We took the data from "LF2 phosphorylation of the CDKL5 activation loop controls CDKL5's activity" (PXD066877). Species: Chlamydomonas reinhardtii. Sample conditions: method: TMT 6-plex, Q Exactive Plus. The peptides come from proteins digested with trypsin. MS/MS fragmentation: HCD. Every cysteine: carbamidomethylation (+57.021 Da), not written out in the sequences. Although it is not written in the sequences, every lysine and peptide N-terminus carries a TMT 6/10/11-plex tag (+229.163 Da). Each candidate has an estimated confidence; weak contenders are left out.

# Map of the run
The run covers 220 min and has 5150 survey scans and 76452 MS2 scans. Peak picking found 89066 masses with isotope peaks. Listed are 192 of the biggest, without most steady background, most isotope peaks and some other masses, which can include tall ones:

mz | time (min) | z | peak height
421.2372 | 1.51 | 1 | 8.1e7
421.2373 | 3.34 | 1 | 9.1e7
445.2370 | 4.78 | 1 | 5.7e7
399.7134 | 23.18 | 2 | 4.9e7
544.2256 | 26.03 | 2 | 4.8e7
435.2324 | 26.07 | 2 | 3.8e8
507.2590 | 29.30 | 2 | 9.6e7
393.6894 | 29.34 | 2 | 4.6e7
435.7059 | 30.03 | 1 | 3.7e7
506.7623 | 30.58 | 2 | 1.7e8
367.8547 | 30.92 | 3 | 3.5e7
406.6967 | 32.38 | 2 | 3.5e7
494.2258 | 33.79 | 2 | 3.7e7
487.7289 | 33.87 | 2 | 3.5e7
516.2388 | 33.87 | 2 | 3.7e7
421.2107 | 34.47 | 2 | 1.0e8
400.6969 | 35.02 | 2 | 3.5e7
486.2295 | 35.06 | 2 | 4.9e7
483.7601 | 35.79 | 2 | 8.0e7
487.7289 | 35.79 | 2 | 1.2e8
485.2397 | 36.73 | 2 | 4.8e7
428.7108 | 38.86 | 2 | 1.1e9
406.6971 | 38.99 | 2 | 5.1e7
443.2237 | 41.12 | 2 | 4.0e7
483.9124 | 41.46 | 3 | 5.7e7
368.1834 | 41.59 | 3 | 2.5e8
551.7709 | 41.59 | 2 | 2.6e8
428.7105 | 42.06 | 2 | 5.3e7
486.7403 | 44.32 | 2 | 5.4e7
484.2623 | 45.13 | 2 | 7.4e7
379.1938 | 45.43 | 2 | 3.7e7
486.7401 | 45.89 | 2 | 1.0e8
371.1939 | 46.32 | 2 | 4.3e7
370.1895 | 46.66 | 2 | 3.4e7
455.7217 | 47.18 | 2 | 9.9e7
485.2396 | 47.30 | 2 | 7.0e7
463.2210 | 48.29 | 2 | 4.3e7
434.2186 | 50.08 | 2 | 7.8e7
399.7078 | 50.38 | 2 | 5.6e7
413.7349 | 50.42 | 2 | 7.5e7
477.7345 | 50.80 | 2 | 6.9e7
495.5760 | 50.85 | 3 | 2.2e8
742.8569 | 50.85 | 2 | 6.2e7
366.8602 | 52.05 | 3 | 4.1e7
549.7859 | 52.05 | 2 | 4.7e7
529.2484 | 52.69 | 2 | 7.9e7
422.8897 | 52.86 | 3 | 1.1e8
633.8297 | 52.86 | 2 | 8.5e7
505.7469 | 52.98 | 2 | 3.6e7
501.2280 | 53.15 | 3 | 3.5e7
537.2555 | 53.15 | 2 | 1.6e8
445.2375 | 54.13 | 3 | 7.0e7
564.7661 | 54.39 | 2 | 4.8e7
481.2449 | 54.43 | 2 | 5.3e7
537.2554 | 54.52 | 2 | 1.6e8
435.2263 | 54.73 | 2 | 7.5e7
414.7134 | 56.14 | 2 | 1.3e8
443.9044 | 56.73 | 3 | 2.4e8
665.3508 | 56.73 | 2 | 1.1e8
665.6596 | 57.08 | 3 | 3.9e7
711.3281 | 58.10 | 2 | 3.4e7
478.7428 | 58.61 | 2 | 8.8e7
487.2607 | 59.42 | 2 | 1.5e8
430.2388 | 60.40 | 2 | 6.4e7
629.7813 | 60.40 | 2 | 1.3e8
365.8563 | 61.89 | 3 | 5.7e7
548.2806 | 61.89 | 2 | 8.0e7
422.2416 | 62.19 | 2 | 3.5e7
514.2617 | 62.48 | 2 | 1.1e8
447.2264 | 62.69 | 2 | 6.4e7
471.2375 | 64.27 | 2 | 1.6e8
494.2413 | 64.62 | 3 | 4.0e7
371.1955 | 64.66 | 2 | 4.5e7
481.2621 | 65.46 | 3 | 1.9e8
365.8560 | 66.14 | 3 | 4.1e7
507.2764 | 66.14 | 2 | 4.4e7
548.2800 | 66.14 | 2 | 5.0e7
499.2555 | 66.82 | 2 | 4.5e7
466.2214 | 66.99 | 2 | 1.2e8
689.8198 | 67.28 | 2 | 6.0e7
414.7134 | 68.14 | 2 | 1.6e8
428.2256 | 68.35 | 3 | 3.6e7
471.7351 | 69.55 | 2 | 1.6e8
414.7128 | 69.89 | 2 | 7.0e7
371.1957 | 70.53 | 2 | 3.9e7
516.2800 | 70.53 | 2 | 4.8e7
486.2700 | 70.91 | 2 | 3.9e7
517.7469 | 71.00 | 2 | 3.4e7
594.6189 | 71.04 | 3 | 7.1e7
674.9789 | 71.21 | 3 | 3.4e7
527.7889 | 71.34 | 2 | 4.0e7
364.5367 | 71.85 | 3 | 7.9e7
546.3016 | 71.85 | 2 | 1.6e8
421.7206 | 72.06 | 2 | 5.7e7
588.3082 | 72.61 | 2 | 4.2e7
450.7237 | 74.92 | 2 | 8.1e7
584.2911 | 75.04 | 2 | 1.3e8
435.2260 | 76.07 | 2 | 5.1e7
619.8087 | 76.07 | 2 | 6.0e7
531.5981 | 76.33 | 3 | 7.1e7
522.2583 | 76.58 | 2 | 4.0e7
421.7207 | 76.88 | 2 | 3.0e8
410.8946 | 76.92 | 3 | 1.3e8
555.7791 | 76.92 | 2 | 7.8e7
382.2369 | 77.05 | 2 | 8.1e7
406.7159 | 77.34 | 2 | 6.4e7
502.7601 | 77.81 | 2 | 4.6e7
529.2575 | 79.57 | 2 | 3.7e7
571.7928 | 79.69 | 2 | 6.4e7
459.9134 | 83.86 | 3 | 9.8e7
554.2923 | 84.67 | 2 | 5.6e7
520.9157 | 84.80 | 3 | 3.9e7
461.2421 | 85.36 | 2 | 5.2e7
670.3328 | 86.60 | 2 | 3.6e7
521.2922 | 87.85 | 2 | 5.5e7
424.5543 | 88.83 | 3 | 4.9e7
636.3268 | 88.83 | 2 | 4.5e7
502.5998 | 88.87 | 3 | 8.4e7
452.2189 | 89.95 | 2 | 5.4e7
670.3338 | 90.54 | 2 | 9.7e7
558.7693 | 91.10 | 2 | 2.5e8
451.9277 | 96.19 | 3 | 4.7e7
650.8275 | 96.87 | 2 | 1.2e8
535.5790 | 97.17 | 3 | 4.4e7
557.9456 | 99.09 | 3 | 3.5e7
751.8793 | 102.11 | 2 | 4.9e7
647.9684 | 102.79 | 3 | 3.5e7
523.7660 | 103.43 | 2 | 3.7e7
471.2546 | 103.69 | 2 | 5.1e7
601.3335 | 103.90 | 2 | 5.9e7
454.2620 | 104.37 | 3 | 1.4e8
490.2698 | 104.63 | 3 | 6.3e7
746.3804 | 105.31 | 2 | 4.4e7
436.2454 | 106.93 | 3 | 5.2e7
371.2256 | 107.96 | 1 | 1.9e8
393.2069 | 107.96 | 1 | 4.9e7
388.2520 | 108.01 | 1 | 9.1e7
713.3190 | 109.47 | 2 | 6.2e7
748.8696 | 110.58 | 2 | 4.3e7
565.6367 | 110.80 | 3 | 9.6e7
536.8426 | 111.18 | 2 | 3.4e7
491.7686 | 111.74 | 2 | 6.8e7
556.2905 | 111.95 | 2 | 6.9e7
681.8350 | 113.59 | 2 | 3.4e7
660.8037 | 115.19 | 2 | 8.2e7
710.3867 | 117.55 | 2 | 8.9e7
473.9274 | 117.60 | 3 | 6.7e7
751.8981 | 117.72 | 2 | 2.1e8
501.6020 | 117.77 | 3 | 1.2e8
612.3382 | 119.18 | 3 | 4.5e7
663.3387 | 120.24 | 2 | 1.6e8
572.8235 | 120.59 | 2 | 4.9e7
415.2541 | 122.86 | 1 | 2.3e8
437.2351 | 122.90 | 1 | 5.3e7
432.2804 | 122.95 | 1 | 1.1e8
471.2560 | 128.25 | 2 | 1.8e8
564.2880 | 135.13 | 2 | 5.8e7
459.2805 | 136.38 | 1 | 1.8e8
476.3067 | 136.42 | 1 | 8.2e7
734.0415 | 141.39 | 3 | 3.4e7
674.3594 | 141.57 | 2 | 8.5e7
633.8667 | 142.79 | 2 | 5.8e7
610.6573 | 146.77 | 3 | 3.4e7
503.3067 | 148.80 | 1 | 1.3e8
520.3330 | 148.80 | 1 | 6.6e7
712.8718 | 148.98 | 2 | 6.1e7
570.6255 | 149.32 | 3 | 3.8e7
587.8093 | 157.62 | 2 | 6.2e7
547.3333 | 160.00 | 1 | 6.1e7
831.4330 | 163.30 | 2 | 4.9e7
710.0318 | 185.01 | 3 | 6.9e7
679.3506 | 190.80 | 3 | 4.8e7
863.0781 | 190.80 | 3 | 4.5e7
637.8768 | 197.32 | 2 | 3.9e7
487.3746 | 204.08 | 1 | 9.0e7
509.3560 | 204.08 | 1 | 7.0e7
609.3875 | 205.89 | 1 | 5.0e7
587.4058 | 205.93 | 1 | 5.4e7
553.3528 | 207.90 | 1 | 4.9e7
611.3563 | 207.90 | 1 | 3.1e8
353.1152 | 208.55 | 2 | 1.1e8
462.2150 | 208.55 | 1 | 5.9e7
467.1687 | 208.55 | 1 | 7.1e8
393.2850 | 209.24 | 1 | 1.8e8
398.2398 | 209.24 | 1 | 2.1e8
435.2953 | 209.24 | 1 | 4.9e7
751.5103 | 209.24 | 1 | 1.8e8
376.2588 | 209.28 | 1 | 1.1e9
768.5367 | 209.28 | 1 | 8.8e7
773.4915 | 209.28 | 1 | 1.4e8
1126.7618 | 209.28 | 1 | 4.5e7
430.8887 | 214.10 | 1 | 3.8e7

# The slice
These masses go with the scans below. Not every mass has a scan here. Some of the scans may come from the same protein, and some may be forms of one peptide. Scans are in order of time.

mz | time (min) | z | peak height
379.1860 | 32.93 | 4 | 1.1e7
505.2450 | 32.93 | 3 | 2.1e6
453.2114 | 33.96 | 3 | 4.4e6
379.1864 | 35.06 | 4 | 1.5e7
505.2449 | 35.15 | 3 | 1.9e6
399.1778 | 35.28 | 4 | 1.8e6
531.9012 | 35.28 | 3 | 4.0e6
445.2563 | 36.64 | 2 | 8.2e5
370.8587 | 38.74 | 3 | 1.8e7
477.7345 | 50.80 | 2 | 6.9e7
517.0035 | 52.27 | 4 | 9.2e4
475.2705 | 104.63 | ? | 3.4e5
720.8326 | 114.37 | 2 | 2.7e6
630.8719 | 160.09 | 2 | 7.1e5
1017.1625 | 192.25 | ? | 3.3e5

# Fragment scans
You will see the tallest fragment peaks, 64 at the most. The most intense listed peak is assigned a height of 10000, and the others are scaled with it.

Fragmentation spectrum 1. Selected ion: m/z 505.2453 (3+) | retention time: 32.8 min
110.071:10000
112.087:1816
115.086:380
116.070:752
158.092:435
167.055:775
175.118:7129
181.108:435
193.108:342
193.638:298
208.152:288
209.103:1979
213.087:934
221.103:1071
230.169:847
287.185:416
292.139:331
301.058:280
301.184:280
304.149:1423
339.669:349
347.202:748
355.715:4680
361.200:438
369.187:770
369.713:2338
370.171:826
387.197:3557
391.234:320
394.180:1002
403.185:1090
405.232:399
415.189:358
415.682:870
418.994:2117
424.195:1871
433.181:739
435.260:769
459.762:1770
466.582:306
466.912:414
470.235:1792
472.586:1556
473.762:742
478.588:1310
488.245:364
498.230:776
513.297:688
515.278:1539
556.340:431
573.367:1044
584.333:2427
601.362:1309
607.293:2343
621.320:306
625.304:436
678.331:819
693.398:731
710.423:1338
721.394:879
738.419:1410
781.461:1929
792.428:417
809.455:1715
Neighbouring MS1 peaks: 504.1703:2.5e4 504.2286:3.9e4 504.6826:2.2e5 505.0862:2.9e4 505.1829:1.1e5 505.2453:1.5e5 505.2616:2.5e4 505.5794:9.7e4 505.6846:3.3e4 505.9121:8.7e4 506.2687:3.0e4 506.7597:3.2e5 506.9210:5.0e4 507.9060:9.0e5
Identified fragments: immonium H at 110.071 | immonium R-NH3 at 112.087 | y1-NH3 at 158.092 | y1 at 175.118 | internal AH-CO at 181.108 | b1^2+ at 193.638 | internal AH at 209.103 | internal PD at 213.087 | tag ion at 230.169 | b4^2+ at 301.184 | y5-H3PO4^2+ at 304.149 | y6-H3PO4^2+ at 339.669 | b5-NH3^2+ at 361.200 | y3-H2O at 369.187 | b5^2+ at 369.713 | y3-NH3 at 370.171 | y3 at 387.197 | b6^2+ at 405.232 | y4-H3PO4 at 470.235 | prec-H3PO4^3+ at 472.586 | b7^2+ at 473.762 | b3-NH3 at 513.297 | b8-H3PO4^2+ at 515.278 | a4 at 573.367 | b4-NH3 at 584.333 | b4 at 601.362 | y5-H3PO4 at 607.293 | b10-H3PO4^2+ at 621.320 | y6-H3PO4 at 678.331 | a5 at 710.423 | b5-NH3 at 721.394 | b5 at 738.419 | a6 at 781.461 | b6-NH3 at 792.428 | b6 at 809.455
Putative peptide: RGSAHAHT(ph)PDR
Match confidence: 99%

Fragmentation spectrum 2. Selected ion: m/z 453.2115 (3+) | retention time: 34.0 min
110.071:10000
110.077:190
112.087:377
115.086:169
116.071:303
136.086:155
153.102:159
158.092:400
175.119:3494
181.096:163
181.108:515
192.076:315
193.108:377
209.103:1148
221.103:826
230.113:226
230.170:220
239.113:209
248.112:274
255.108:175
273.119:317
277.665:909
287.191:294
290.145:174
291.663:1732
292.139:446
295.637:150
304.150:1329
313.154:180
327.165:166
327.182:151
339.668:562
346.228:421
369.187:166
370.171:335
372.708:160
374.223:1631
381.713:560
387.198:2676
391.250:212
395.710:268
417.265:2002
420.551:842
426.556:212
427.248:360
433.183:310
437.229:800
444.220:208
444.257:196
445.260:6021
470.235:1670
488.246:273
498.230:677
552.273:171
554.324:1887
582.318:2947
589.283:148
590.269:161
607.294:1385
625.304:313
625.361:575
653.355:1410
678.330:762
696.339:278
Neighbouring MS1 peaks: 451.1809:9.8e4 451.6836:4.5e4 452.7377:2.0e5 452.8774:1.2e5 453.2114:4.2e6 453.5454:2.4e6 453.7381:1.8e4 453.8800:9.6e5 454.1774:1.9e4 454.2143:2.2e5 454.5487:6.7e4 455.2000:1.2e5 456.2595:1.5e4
Relative to scan 1, the neutral mass is about 156.10 Da lighter. Shared peaks include scan 1's y1 and y3. Moved by the same mass, divided by the ion's charge: that scan's b4 to 445.260 (b3 here), b5 to 582.318 (b4 here), b5^2+ to 291.663 (b4^2+ here), b6 to 653.355 (b5 here), b6^2+ to 327.182 (b5^2+ here).
Identified fragments: immonium H at 110.071 | immonium R-NH3 at 112.087 | y1-NH3 at 158.092 | y1 at 175.119 | internal AH-CO at 181.108 | internal AH at 209.103 | tag ion at 230.170 | y2-NH3 at 273.119 | b1 at 287.191 | y2 at 290.145 | b4^2+ at 291.663 | y5-H3PO4^2+ at 304.150 | b5^2+ at 327.182 | y6-H3PO4^2+ at 339.668 | a2 at 346.228 | y3-H2O at 369.187 | y3-NH3 at 370.171 | b2 at 374.223 | y3 at 387.198 | b6^2+ at 395.710 | a3 at 417.265 | prec-H3PO4^3+ at 420.551 | b3-H2O at 427.248 | b7-H3PO4^2+ at 437.229 | b3 at 445.260 | y4-H3PO4 at 470.235 | a4 at 554.324 | b4 at 582.318 | y5-H3PO4 at 607.294 | a5 at 625.361 | b5 at 653.355 | y6-H3PO4 at 678.330
Putative peptide: GSAHAHT(ph)PDR
Match confidence: 99%

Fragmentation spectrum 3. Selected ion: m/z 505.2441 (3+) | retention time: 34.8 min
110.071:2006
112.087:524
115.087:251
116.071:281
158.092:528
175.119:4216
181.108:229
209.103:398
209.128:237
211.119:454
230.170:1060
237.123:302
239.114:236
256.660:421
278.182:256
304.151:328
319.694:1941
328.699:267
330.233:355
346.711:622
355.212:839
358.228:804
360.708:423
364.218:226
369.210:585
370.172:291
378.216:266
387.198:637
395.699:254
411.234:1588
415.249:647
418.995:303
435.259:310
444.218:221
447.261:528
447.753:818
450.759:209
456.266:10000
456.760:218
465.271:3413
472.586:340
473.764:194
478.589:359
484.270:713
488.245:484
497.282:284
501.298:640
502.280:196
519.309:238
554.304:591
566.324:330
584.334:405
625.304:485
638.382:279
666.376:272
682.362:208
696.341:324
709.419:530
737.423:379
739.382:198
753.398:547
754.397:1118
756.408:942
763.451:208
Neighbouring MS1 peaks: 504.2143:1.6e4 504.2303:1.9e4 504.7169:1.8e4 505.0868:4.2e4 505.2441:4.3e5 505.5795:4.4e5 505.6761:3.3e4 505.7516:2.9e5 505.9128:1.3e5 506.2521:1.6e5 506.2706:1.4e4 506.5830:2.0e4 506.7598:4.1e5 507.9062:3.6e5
Identified fragments: immonium H at 110.071 | immonium R-NH3 at 112.087 | y1-NH3 at 158.092 | y1 at 175.119 | tag ion at 230.170 | b3-H3PO4^2+ at 256.660 | y5-H2O^2+ at 304.151 | b5-H3PO4^2+ at 360.708 | y3-NH3 at 370.172 | y3 at 387.198 | prec-H3PO4^3+ at 472.586 | y4 at 488.245 | y5 at 625.304 | y6 at 696.341
Putative peptide: RGS(ph)AHAHTPDR
Match confidence: 99%

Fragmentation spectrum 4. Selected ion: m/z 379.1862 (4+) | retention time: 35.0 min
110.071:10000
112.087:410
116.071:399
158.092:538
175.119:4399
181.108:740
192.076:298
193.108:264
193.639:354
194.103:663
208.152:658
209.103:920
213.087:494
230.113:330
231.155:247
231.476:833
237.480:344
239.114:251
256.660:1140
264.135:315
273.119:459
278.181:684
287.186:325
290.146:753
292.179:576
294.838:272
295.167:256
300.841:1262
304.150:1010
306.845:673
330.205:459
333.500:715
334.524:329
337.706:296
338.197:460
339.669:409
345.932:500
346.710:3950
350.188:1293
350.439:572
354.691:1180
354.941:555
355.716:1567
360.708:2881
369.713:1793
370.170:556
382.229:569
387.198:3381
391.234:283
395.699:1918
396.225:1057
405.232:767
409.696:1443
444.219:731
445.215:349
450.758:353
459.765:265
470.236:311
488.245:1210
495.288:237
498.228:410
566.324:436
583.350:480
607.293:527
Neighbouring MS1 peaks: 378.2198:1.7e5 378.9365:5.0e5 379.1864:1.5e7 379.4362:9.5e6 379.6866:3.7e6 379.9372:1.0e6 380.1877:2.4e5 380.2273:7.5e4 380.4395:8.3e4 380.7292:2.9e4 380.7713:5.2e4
Same neutral mass as scan 1, in a different charge state, but 2 min later. A modification may sit on another residue here, which would move the fragments between the two sites. Shared peaks include scan 1's b1^2+, y1 and y3.
Identified fragments: immonium H at 110.071 | immonium R-NH3 at 112.087 | y1-NH3 at 158.092 | y1 at 175.119 | internal AH-CO at 181.108 | b1^2+ at 193.639 | y3^2+ at 194.103 | internal AH at 209.103 | internal PD at 213.087 | internal HT at 239.114 | b3-H3PO4^2+ at 256.660 | y2-NH3 at 273.119 | y2 at 290.146 | b4-H3PO4^2+ at 292.179 | y5-H2O^2+ at 304.150 | y6-H2O^2+ at 339.669 | prec-H3PO4^4+ at 354.691 | prec-H3PO4^4+ isotope at 354.941 | b5-H3PO4^2+ at 360.708 | y3-NH3 at 370.170 | y3 at 387.198 | b6-H3PO4^2+ at 396.225 | b5^2+ at 409.696 | b6^2+ at 445.215 | y4-H2O at 470.236 | y4 at 488.245 | b4-H3PO4 at 583.350 | y5-H2O at 607.293
Putative peptide: RGS(ph)AHAHTPDR
Match confidence: 98%

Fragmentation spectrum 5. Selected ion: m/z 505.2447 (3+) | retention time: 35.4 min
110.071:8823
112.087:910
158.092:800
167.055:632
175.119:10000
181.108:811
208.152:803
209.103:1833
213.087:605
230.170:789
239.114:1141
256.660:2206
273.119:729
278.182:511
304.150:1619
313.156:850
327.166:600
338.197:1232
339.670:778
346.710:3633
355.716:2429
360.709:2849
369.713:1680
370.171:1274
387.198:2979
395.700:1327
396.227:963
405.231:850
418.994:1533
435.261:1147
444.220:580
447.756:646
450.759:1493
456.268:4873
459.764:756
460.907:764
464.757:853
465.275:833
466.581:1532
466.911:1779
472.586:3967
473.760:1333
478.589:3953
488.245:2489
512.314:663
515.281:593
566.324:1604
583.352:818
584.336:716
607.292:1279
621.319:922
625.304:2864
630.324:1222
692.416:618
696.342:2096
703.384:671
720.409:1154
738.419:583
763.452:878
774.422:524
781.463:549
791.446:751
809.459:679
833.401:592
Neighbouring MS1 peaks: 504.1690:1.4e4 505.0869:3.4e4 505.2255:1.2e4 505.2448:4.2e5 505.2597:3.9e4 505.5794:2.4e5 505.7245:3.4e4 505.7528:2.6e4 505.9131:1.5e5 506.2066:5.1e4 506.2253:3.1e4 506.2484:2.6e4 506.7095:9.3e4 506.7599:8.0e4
The same precursor as scan 3. Shared peaks include that scan's y1, y3, y4, y5 and y6.
Identified fragments: immonium H at 110.071 | immonium R-NH3 at 112.087 | y1-NH3 at 158.092 | y1 at 175.119 | internal AH-CO at 181.108 | internal AH at 209.103 | internal PD at 213.087 | tag ion at 230.170 | internal HT at 239.114 | b3-H3PO4^2+ at 256.660 | y2-NH3 at 273.119 | y5-H2O^2+ at 304.150 | y5^2+ at 313.156 | y6-H2O^2+ at 339.670 | b5-H3PO4^2+ at 360.709 | y3-NH3 at 370.171 | y3 at 387.198 | b6-H3PO4^2+ at 396.227 | b7-H3PO4^2+ at 464.757 | prec-H3PO4^3+ at 472.586 | y4 at 488.245 | b3-H3PO4 at 512.314 | b8-H3PO4^2+ at 515.281 | b4-H3PO4 at 583.352 | y5-H2O at 607.292 | b10-H3PO4^2+ at 621.319 | y5 at 625.304 | y6 at 696.342 | b5-H3PO4 at 720.409 | b6-H3PO4 at 791.446 | y7 at 833.401
Putative peptide: RGS(ph)AHAHTPDR
Match confidence: 99%

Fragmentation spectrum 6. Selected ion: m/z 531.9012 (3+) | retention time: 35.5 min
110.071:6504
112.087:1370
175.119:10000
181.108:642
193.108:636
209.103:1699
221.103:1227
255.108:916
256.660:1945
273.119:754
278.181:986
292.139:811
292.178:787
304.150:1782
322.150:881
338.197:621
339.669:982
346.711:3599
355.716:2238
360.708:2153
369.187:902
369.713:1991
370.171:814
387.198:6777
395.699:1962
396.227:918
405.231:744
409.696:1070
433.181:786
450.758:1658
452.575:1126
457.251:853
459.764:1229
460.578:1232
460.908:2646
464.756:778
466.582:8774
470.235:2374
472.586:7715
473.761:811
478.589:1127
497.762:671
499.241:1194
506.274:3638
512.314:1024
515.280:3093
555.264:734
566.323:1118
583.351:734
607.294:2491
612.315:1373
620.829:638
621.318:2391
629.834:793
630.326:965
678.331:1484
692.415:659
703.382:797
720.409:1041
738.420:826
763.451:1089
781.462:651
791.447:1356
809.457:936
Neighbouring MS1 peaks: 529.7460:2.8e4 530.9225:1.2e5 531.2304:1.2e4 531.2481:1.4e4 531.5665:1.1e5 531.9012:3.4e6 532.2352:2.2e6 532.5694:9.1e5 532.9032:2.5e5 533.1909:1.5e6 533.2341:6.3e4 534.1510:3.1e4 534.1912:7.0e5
Against scan 4, the neutral mass is about 79.97 Da heavier. The peaks in common include scan 4's b5^2+, y1 and y3.
Identified fragments: immonium H at 110.071 | immonium R-NH3 at 112.087 | y1 at 175.119 | internal AH-CO at 181.108 | internal AH at 209.103 | b3-H3PO4^2+ at 256.660 | y2-NH3 at 273.119 | b4-H3PO4^2+ at 292.178 | y5-H3PO4^2+ at 304.150 | y6-H3PO4^2+ at 339.669 | b5-H3PO4^2+ at 360.708 | y3-H2O at 369.187 | y3-NH3 at 370.171 | y3 at 387.198 | b6-H3PO4^2+ at 396.227 | b5^2+ at 409.696 | b7-H3PO4^2+ at 464.756 | y4-H3PO4 at 470.235 | prec-H3PO4^3+ at 499.241 | b3-H3PO4 at 512.314 | b8-H3PO4^2+ at 555.264 | b4-H3PO4 at 583.351 | y5-H3PO4 at 607.294 | y6-H3PO4 at 678.331 | b5-H3PO4 at 720.409 | b6-H3PO4 at 791.447
Putative peptide: RGS(ph)AHAHT(ph)PDR
Match confidence: 99%

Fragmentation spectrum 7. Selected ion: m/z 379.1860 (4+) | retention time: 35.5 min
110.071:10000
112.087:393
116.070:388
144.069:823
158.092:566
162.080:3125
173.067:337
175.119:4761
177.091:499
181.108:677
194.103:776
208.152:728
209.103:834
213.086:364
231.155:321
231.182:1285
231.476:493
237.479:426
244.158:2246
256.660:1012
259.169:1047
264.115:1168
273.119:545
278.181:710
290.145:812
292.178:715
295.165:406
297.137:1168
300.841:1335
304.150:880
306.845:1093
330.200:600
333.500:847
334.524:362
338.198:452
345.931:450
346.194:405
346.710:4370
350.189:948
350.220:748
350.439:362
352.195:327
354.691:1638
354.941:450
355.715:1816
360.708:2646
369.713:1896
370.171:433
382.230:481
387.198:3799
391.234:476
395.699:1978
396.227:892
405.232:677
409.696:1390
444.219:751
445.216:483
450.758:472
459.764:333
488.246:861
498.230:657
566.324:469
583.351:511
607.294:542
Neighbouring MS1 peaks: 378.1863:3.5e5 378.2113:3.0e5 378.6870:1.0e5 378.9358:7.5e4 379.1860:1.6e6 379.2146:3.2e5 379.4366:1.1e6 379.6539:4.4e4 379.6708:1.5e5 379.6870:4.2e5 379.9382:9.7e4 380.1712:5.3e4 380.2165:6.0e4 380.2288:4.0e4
Same precursor as scan 4. The peaks in common include that scan's b5^2+, b6^2+, y1, y2, y3, y3^2+ and y4.
Identified fragments: immonium H at 110.071 | immonium R-NH3 at 112.087 | y1-NH3 at 158.092 | y1 at 175.119 | internal AH-CO at 181.108 | y3^2+ at 194.103 | internal AH at 209.103 | internal PD at 213.086 | b3-H3PO4^2+ at 256.660 | y2-NH3 at 273.119 | y2 at 290.145 | b4-H3PO4^2+ at 292.178 | b3-NH3^2+ at 297.137 | y5-H2O^2+ at 304.150 | prec-H3PO4^4+ at 354.691 | prec-H3PO4^4+ isotope at 354.941 | b5-H3PO4^2+ at 360.708 | y3-NH3 at 370.171 | y3 at 387.198 | b6-H3PO4^2+ at 396.227 | b5^2+ at 409.696 | b6^2+ at 445.216 | y4 at 488.246 | b4-H3PO4 at 583.351 | y5-H2O at 607.294
Putative peptide: RGS(ph)AHAHTPDR
Match confidence: 99%

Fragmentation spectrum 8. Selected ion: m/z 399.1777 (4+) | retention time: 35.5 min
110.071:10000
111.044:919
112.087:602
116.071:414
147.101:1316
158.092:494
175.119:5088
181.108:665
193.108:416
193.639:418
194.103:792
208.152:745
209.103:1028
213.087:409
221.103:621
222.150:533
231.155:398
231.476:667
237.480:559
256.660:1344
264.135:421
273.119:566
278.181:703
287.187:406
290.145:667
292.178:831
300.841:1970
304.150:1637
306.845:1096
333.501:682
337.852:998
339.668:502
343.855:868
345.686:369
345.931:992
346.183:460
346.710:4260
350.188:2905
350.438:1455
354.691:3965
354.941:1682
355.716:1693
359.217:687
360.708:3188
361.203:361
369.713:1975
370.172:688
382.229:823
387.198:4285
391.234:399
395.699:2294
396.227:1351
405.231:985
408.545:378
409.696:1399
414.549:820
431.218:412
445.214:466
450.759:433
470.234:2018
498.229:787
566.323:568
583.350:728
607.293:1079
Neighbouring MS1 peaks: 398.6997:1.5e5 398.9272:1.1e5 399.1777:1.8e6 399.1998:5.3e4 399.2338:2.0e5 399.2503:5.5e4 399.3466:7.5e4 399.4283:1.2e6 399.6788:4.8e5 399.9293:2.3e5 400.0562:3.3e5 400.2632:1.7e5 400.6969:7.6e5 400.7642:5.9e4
The same neutral mass as scan 6, in a different charge state and at about the same time. Shared peaks include scan 6's b5^2+, y1 and y3.
Identified fragments: immonium H at 110.071 | immonium R-NH3 at 112.087 | y1-NH3 at 158.092 | y1 at 175.119 | internal AH-CO at 181.108 | b1^2+ at 193.639 | y3^2+ at 194.103 | internal AH at 209.103 | internal PD at 213.087 | b2^2+ at 222.150 | b3-H3PO4^2+ at 256.660 | y2-NH3 at 273.119 | y2 at 290.145 | b4-H3PO4^2+ at 292.178 | y5-H3PO4^2+ at 304.150 | y6-H3PO4^2+ at 339.668 | b5-H3PO4^2+ at 360.708 | y3-NH3 at 370.172 | y3 at 387.198 | b6-H3PO4^2+ at 396.227 | b5^2+ at 409.696 | b6^2+ at 445.214 | y4-H3PO4 at 470.234 | b4-H3PO4 at 583.350 | y5-H3PO4 at 607.293
Putative peptide: RGS(ph)AHAHT(ph)PDR
Match confidence: 99%

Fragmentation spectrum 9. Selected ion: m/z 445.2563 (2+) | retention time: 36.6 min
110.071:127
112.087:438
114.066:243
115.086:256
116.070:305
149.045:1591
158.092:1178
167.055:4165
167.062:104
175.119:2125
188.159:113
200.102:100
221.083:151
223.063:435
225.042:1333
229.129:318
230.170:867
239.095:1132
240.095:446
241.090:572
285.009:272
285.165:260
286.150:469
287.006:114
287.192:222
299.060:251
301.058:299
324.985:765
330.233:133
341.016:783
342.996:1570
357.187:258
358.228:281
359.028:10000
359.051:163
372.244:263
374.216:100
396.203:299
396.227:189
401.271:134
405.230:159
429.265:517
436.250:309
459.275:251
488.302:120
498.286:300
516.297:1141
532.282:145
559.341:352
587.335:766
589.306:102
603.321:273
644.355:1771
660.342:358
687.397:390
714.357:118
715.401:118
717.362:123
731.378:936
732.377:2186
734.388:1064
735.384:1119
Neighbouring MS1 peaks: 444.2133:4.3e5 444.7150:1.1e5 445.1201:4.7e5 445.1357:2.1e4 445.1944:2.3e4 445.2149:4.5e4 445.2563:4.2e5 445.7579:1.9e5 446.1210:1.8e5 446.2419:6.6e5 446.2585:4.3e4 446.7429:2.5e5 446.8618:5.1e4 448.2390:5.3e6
Identified fragments: immonium R-NH3 at 112.087 | y1-NH3 at 158.092 | y1 at 175.119 | internal AGA at 200.102 | y2-NH3 at 229.129 | tag ion at 230.170 | y3-H2O at 285.165 | y3-NH3 at 286.150 | b1 at 287.192 | a2 at 330.233 | y4-NH3 at 357.187 | b2 at 358.228 | y4 at 374.216 | a3 at 401.271 | b3 at 429.265 | prec-H2O^2+ at 436.250 | a4 at 488.302 | b4-H2O at 498.286 | b4 at 516.297 | y6 at 532.282 | a5 at 559.341 | b5 at 587.335 | y7 at 603.321 | b6 at 644.355 | a7 at 687.397 | b7 at 715.401
Putative peptide: GAASAGAR
Match confidence: 99%

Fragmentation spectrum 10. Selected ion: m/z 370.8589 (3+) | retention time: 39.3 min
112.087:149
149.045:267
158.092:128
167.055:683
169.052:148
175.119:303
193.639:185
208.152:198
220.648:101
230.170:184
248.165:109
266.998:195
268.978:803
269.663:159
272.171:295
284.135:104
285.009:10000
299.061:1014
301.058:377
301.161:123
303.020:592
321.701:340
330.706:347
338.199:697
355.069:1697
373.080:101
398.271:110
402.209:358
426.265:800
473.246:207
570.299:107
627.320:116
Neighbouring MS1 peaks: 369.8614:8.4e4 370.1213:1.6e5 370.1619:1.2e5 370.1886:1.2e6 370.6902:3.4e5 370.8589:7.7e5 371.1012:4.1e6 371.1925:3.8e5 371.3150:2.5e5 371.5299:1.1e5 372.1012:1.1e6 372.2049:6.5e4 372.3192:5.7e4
Identified fragments: immonium R-NH3 at 112.087 | y1-NH3 at 158.092 | y1 at 175.119 | b1^2+ at 193.639 | tag ion at 230.170 | y3-H3PO4 at 301.161 | prec-H3PO4^3+ at 338.199 | y4-H3PO4 at 402.209 | b2-NH3 at 426.265 | y5-H3PO4 at 473.246 | y6-H3PO4 at 570.299 | y7-H3PO4 at 627.320
Putative peptide: RGPATGS(ph)R
Match confidence: 70%
Runners-up: RGPAT(ph)GSR (20%)
Too few site-determining ions to place the modification firmly.

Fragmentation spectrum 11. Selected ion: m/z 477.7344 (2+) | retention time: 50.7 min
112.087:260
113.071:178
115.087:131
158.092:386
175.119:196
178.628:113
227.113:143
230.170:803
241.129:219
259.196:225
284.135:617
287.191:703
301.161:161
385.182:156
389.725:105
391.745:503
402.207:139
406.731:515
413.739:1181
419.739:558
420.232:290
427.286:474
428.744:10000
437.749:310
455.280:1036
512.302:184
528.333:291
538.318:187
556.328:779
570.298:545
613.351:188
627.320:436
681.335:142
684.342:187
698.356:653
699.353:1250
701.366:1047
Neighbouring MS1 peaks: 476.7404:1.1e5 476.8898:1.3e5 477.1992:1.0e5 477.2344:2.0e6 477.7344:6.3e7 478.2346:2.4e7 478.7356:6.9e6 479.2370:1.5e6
Identified fragments: immonium R-NH3 at 112.087 | y1-NH3 at 158.092 | y1 at 175.119 | tag ion at 230.170 | a1 at 259.196 | b1 at 287.191 | y3-H3PO4 at 301.161 | y4-H3PO4 at 402.207 | a3 at 427.286 | prec-H3PO4^2+ at 428.744 | b3 at 455.280 | a4 at 528.333 | b4-H2O at 538.318 | b4 at 556.328 | y6-H3PO4 at 570.298 | b5 at 613.351
Putative peptide: GPATGS(ph)R
Match confidence: 98%

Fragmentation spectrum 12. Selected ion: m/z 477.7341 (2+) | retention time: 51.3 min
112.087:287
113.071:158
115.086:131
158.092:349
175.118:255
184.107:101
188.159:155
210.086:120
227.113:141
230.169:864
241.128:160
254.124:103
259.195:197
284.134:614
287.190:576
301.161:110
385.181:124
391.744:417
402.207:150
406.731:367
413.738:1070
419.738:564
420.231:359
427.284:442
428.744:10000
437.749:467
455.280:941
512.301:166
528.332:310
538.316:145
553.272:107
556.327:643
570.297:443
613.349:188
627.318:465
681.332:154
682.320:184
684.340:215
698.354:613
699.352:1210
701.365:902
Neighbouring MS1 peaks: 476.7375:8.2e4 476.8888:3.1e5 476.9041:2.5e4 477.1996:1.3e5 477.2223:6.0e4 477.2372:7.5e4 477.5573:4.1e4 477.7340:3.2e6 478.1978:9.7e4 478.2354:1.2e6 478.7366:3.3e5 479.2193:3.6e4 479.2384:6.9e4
Same precursor as scan 11. The peaks in common include scan 11's b1, b3, b4, b5 and y1.
Identified fragments: immonium R-NH3 at 112.087 | y1-NH3 at 158.092 | y1 at 175.118 | tag ion at 230.169 | a1 at 259.195 | b1 at 287.190 | y3-H3PO4 at 301.161 | y4-H3PO4 at 402.207 | a3 at 427.284 | prec-H3PO4^2+ at 428.744 | b3 at 455.280 | a4 at 528.332 | b4-H2O at 538.316 | b4 at 556.327 | y6-H3PO4 at 570.297 | b5 at 613.349
Putative peptide: GPATGS(ph)R
Match confidence: 98%

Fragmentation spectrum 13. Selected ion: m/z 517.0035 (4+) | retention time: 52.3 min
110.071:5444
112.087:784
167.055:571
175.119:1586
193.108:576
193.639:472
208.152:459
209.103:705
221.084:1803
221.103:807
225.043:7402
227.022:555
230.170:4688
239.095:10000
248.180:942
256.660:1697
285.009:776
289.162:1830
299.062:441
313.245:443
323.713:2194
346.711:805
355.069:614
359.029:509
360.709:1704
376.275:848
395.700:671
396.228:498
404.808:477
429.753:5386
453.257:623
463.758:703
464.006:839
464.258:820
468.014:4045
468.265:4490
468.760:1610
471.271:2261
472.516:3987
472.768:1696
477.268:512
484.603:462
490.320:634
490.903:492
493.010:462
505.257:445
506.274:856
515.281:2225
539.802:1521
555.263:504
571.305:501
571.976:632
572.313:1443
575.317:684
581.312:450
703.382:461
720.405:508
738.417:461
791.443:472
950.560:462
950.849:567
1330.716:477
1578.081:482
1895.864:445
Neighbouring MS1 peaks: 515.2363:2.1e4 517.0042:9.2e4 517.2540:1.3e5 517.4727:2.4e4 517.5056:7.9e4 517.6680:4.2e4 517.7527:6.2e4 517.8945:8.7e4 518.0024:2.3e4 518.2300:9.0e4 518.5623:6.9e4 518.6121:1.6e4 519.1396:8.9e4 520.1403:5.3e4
Identified fragments: immonium H at 110.071 | immonium R-NH3 at 112.087 | b1^2+ at 193.639 | tag ion at 230.170 | b3-H3PO4^2+ at 256.660 | y3^2+ at 323.713 | b5-H3PO4^2+ at 360.709 | y1 at 376.275 | b6-H3PO4^2+ at 396.228 | y5^2+ at 429.753 | y6-H3PO4^2+ at 471.271 | y2 at 490.320 | y7-H3PO4^2+ at 539.802 | b8-H3PO4^2+ at 555.263 | y8-H3PO4^2+ at 575.317 | b5-H3PO4 at 720.405 | b6-H3PO4 at 791.443
Putative peptide: RGS(ph)AHAHT(ph)PDRNK
Match confidence: 99%

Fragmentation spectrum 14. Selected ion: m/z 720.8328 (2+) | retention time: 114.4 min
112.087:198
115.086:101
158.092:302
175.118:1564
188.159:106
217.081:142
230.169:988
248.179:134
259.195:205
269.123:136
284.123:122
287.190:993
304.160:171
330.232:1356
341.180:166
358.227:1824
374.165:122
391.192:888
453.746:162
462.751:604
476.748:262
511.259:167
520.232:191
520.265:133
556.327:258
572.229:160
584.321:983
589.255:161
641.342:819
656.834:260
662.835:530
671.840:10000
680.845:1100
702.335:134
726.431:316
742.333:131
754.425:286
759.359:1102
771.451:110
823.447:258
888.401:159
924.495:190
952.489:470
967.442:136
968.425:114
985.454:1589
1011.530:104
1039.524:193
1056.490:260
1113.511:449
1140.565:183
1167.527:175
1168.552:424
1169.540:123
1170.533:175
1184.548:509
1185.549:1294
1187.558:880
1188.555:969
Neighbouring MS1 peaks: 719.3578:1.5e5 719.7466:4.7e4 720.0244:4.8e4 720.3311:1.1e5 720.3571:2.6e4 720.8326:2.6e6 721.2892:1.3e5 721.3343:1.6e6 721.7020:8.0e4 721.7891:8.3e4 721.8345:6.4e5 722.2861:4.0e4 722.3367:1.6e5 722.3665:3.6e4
Identified fragments: immonium R-NH3 at 112.087 | y1-NH3 at 158.092 | y1 at 175.118 | internal ES at 217.081 | tag ion at 230.169 | a1 at 259.195 | internal PEG at 284.123 | b1 at 287.190 | y2 at 304.160 | a2 at 330.232 | b2 at 358.227 | y3-NH3 at 374.165 | y3 at 391.192 | y4 at 520.232 | a4 at 556.327 | b4 at 584.321 | y5-H3PO4 at 589.255 | b5 at 641.342 | prec-H3PO4^2+ at 671.840 | y6-H3PO4 at 702.335 | a6 at 726.431 | b6 at 754.425 | y7-H3PO4 at 759.359 | b7-H3PO4 at 823.447 | y8-H3PO4 at 888.401 | b8-H3PO4 at 952.489 | y9-H3PO4 at 985.454 | b9-H3PO4 at 1039.524 | y10-H3PO4 at 1056.490 | b10-H3PO4 at 1168.552
Putative peptide: GAPEGLS(ph)ESER
Match confidence: 99%

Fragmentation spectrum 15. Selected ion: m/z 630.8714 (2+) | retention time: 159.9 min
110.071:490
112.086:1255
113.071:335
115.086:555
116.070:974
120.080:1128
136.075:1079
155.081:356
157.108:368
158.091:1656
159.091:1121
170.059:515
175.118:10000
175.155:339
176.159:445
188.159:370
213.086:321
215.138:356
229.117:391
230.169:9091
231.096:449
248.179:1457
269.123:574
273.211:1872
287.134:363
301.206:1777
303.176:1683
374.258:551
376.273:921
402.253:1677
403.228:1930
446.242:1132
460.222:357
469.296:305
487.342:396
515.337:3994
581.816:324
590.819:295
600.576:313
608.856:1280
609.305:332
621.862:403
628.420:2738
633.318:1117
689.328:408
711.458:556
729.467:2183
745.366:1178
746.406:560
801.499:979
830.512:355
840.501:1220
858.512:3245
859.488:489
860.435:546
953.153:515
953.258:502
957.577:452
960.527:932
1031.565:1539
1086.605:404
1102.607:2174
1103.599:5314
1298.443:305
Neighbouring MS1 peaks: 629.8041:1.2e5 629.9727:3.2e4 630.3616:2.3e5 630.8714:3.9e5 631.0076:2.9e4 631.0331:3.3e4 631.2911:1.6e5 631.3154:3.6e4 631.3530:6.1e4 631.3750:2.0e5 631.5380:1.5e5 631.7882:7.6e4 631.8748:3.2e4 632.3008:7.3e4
Identified fragments: immonium R-NH3 at 112.086 | y1-H2O at 157.108 | y1-NH3 at 158.091 | y1 at 175.118 | internal TE-H2O at 213.086 | internal TL at 215.138 | internal EV at 229.117 | tag ion at 230.169 | internal TE at 231.096 | a1 at 273.211 | y2-NH3 at 287.134 | b1 at 301.206 | a2 at 374.258 | b2 at 402.253 | y3 at 403.228 | a3 at 487.342 | b3 at 515.337 | prec-H2O^2+ at 621.862 | b4 at 628.420 | y5 at 633.318 | b5-H2O at 711.458 | b5 at 729.467 | y6 at 746.406 | a6 at 830.512 | b6-H2O at 840.501 | b6 at 858.512 | y7 at 859.488 | b7 at 957.577 | y8 at 960.527
Putative peptide: ATLITEVER
Match confidence: 99%

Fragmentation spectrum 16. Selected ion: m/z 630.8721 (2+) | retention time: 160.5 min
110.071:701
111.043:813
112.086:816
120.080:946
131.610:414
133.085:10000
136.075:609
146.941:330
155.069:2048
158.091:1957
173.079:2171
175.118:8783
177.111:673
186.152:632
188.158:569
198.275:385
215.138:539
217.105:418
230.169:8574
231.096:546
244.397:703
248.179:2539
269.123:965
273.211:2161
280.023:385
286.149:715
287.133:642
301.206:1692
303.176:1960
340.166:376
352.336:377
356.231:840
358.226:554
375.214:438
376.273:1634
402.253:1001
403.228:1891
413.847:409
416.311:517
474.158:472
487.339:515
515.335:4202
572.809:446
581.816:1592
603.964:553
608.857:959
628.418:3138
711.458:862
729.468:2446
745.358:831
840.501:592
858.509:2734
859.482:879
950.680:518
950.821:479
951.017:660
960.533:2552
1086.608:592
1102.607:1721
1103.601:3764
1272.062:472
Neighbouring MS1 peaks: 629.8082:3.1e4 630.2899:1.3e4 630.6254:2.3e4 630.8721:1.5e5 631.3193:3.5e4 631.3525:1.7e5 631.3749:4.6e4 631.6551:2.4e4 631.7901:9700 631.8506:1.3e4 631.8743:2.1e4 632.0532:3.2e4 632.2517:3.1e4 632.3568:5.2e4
Same precursor as scan 15. Recurring here: scan 15's b3, b4, b5, b6, y1, y3, y7 and y8.
Identified fragments: immonium R-NH3 at 112.086 | y1-NH3 at 158.091 | y1 at 175.118 | internal TL at 215.138 | tag ion at 230.169 | internal TE at 231.096 | a1 at 273.211 | y2-H2O at 286.149 | y2-NH3 at 287.133 | b1 at 301.206 | b2 at 402.253 | y3 at 403.228 | a3 at 487.339 | b3 at 515.335 | b4 at 628.418 | b5-H2O at 711.458 | b5 at 729.468 | b6-H2O at 840.501 | b6 at 858.509 | y7 at 859.482 | y8 at 960.533 | b8 at 1086.608
Putative peptide: ATLITEVER
Match confidence: 99%

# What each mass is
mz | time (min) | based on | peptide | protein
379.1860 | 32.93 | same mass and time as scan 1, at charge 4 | RGSAHAHT(ph)PDR | Uncharacterized protein (A8IPZ5)
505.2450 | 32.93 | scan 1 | RGSAHAHT(ph)PDR | Uncharacterized protein (A8IPZ5)
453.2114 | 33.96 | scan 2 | GSAHAHT(ph)PDR | Uncharacterized protein (A8IPZ5)
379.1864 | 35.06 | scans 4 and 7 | RGS(ph)AHAHTPDR | Uncharacterized protein (A8IPZ5)
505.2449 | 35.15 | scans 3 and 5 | RGS(ph)AHAHTPDR | Uncharacterized protein (A8IPZ5)
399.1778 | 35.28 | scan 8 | RGS(ph)AHAHT(ph)PDR | Uncharacterized protein (A8IPZ5)
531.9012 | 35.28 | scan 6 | RGS(ph)AHAHT(ph)PDR | Uncharacterized protein (A8IPZ5)
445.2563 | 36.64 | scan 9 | GAASAGAR | Uncharacterized protein (A8IPZ5)
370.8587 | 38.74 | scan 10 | RGPATGS(ph)R (site uncertain) | Uncharacterized protein (A8IPZ5)
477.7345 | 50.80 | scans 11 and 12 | GPATGS(ph)R | Uncharacterized protein (A8IPZ5)
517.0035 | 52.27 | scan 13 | RGS(ph)AHAHT(ph)PDRNK | Uncharacterized protein (A8IPZ5)
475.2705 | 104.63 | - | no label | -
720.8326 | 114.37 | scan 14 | GAPEGLS(ph)ESER | Uncharacterized protein (A8IPZ5)
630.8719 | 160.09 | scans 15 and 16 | ATLITEVER | Uncharacterized protein (A8IPZ5)
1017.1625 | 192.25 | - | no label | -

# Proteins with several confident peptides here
- Scans 1, 2, 3, 4, 5, 6, 7, 8, 9, 10, 11, 12, 13, 14, 15 and 16: 8 peptides of Uncharacterized protein (CHLRE_17g703850v5, A8IPZ5). These scans cover residues 416-424, 483-511 and 632-642 of its 749 residues.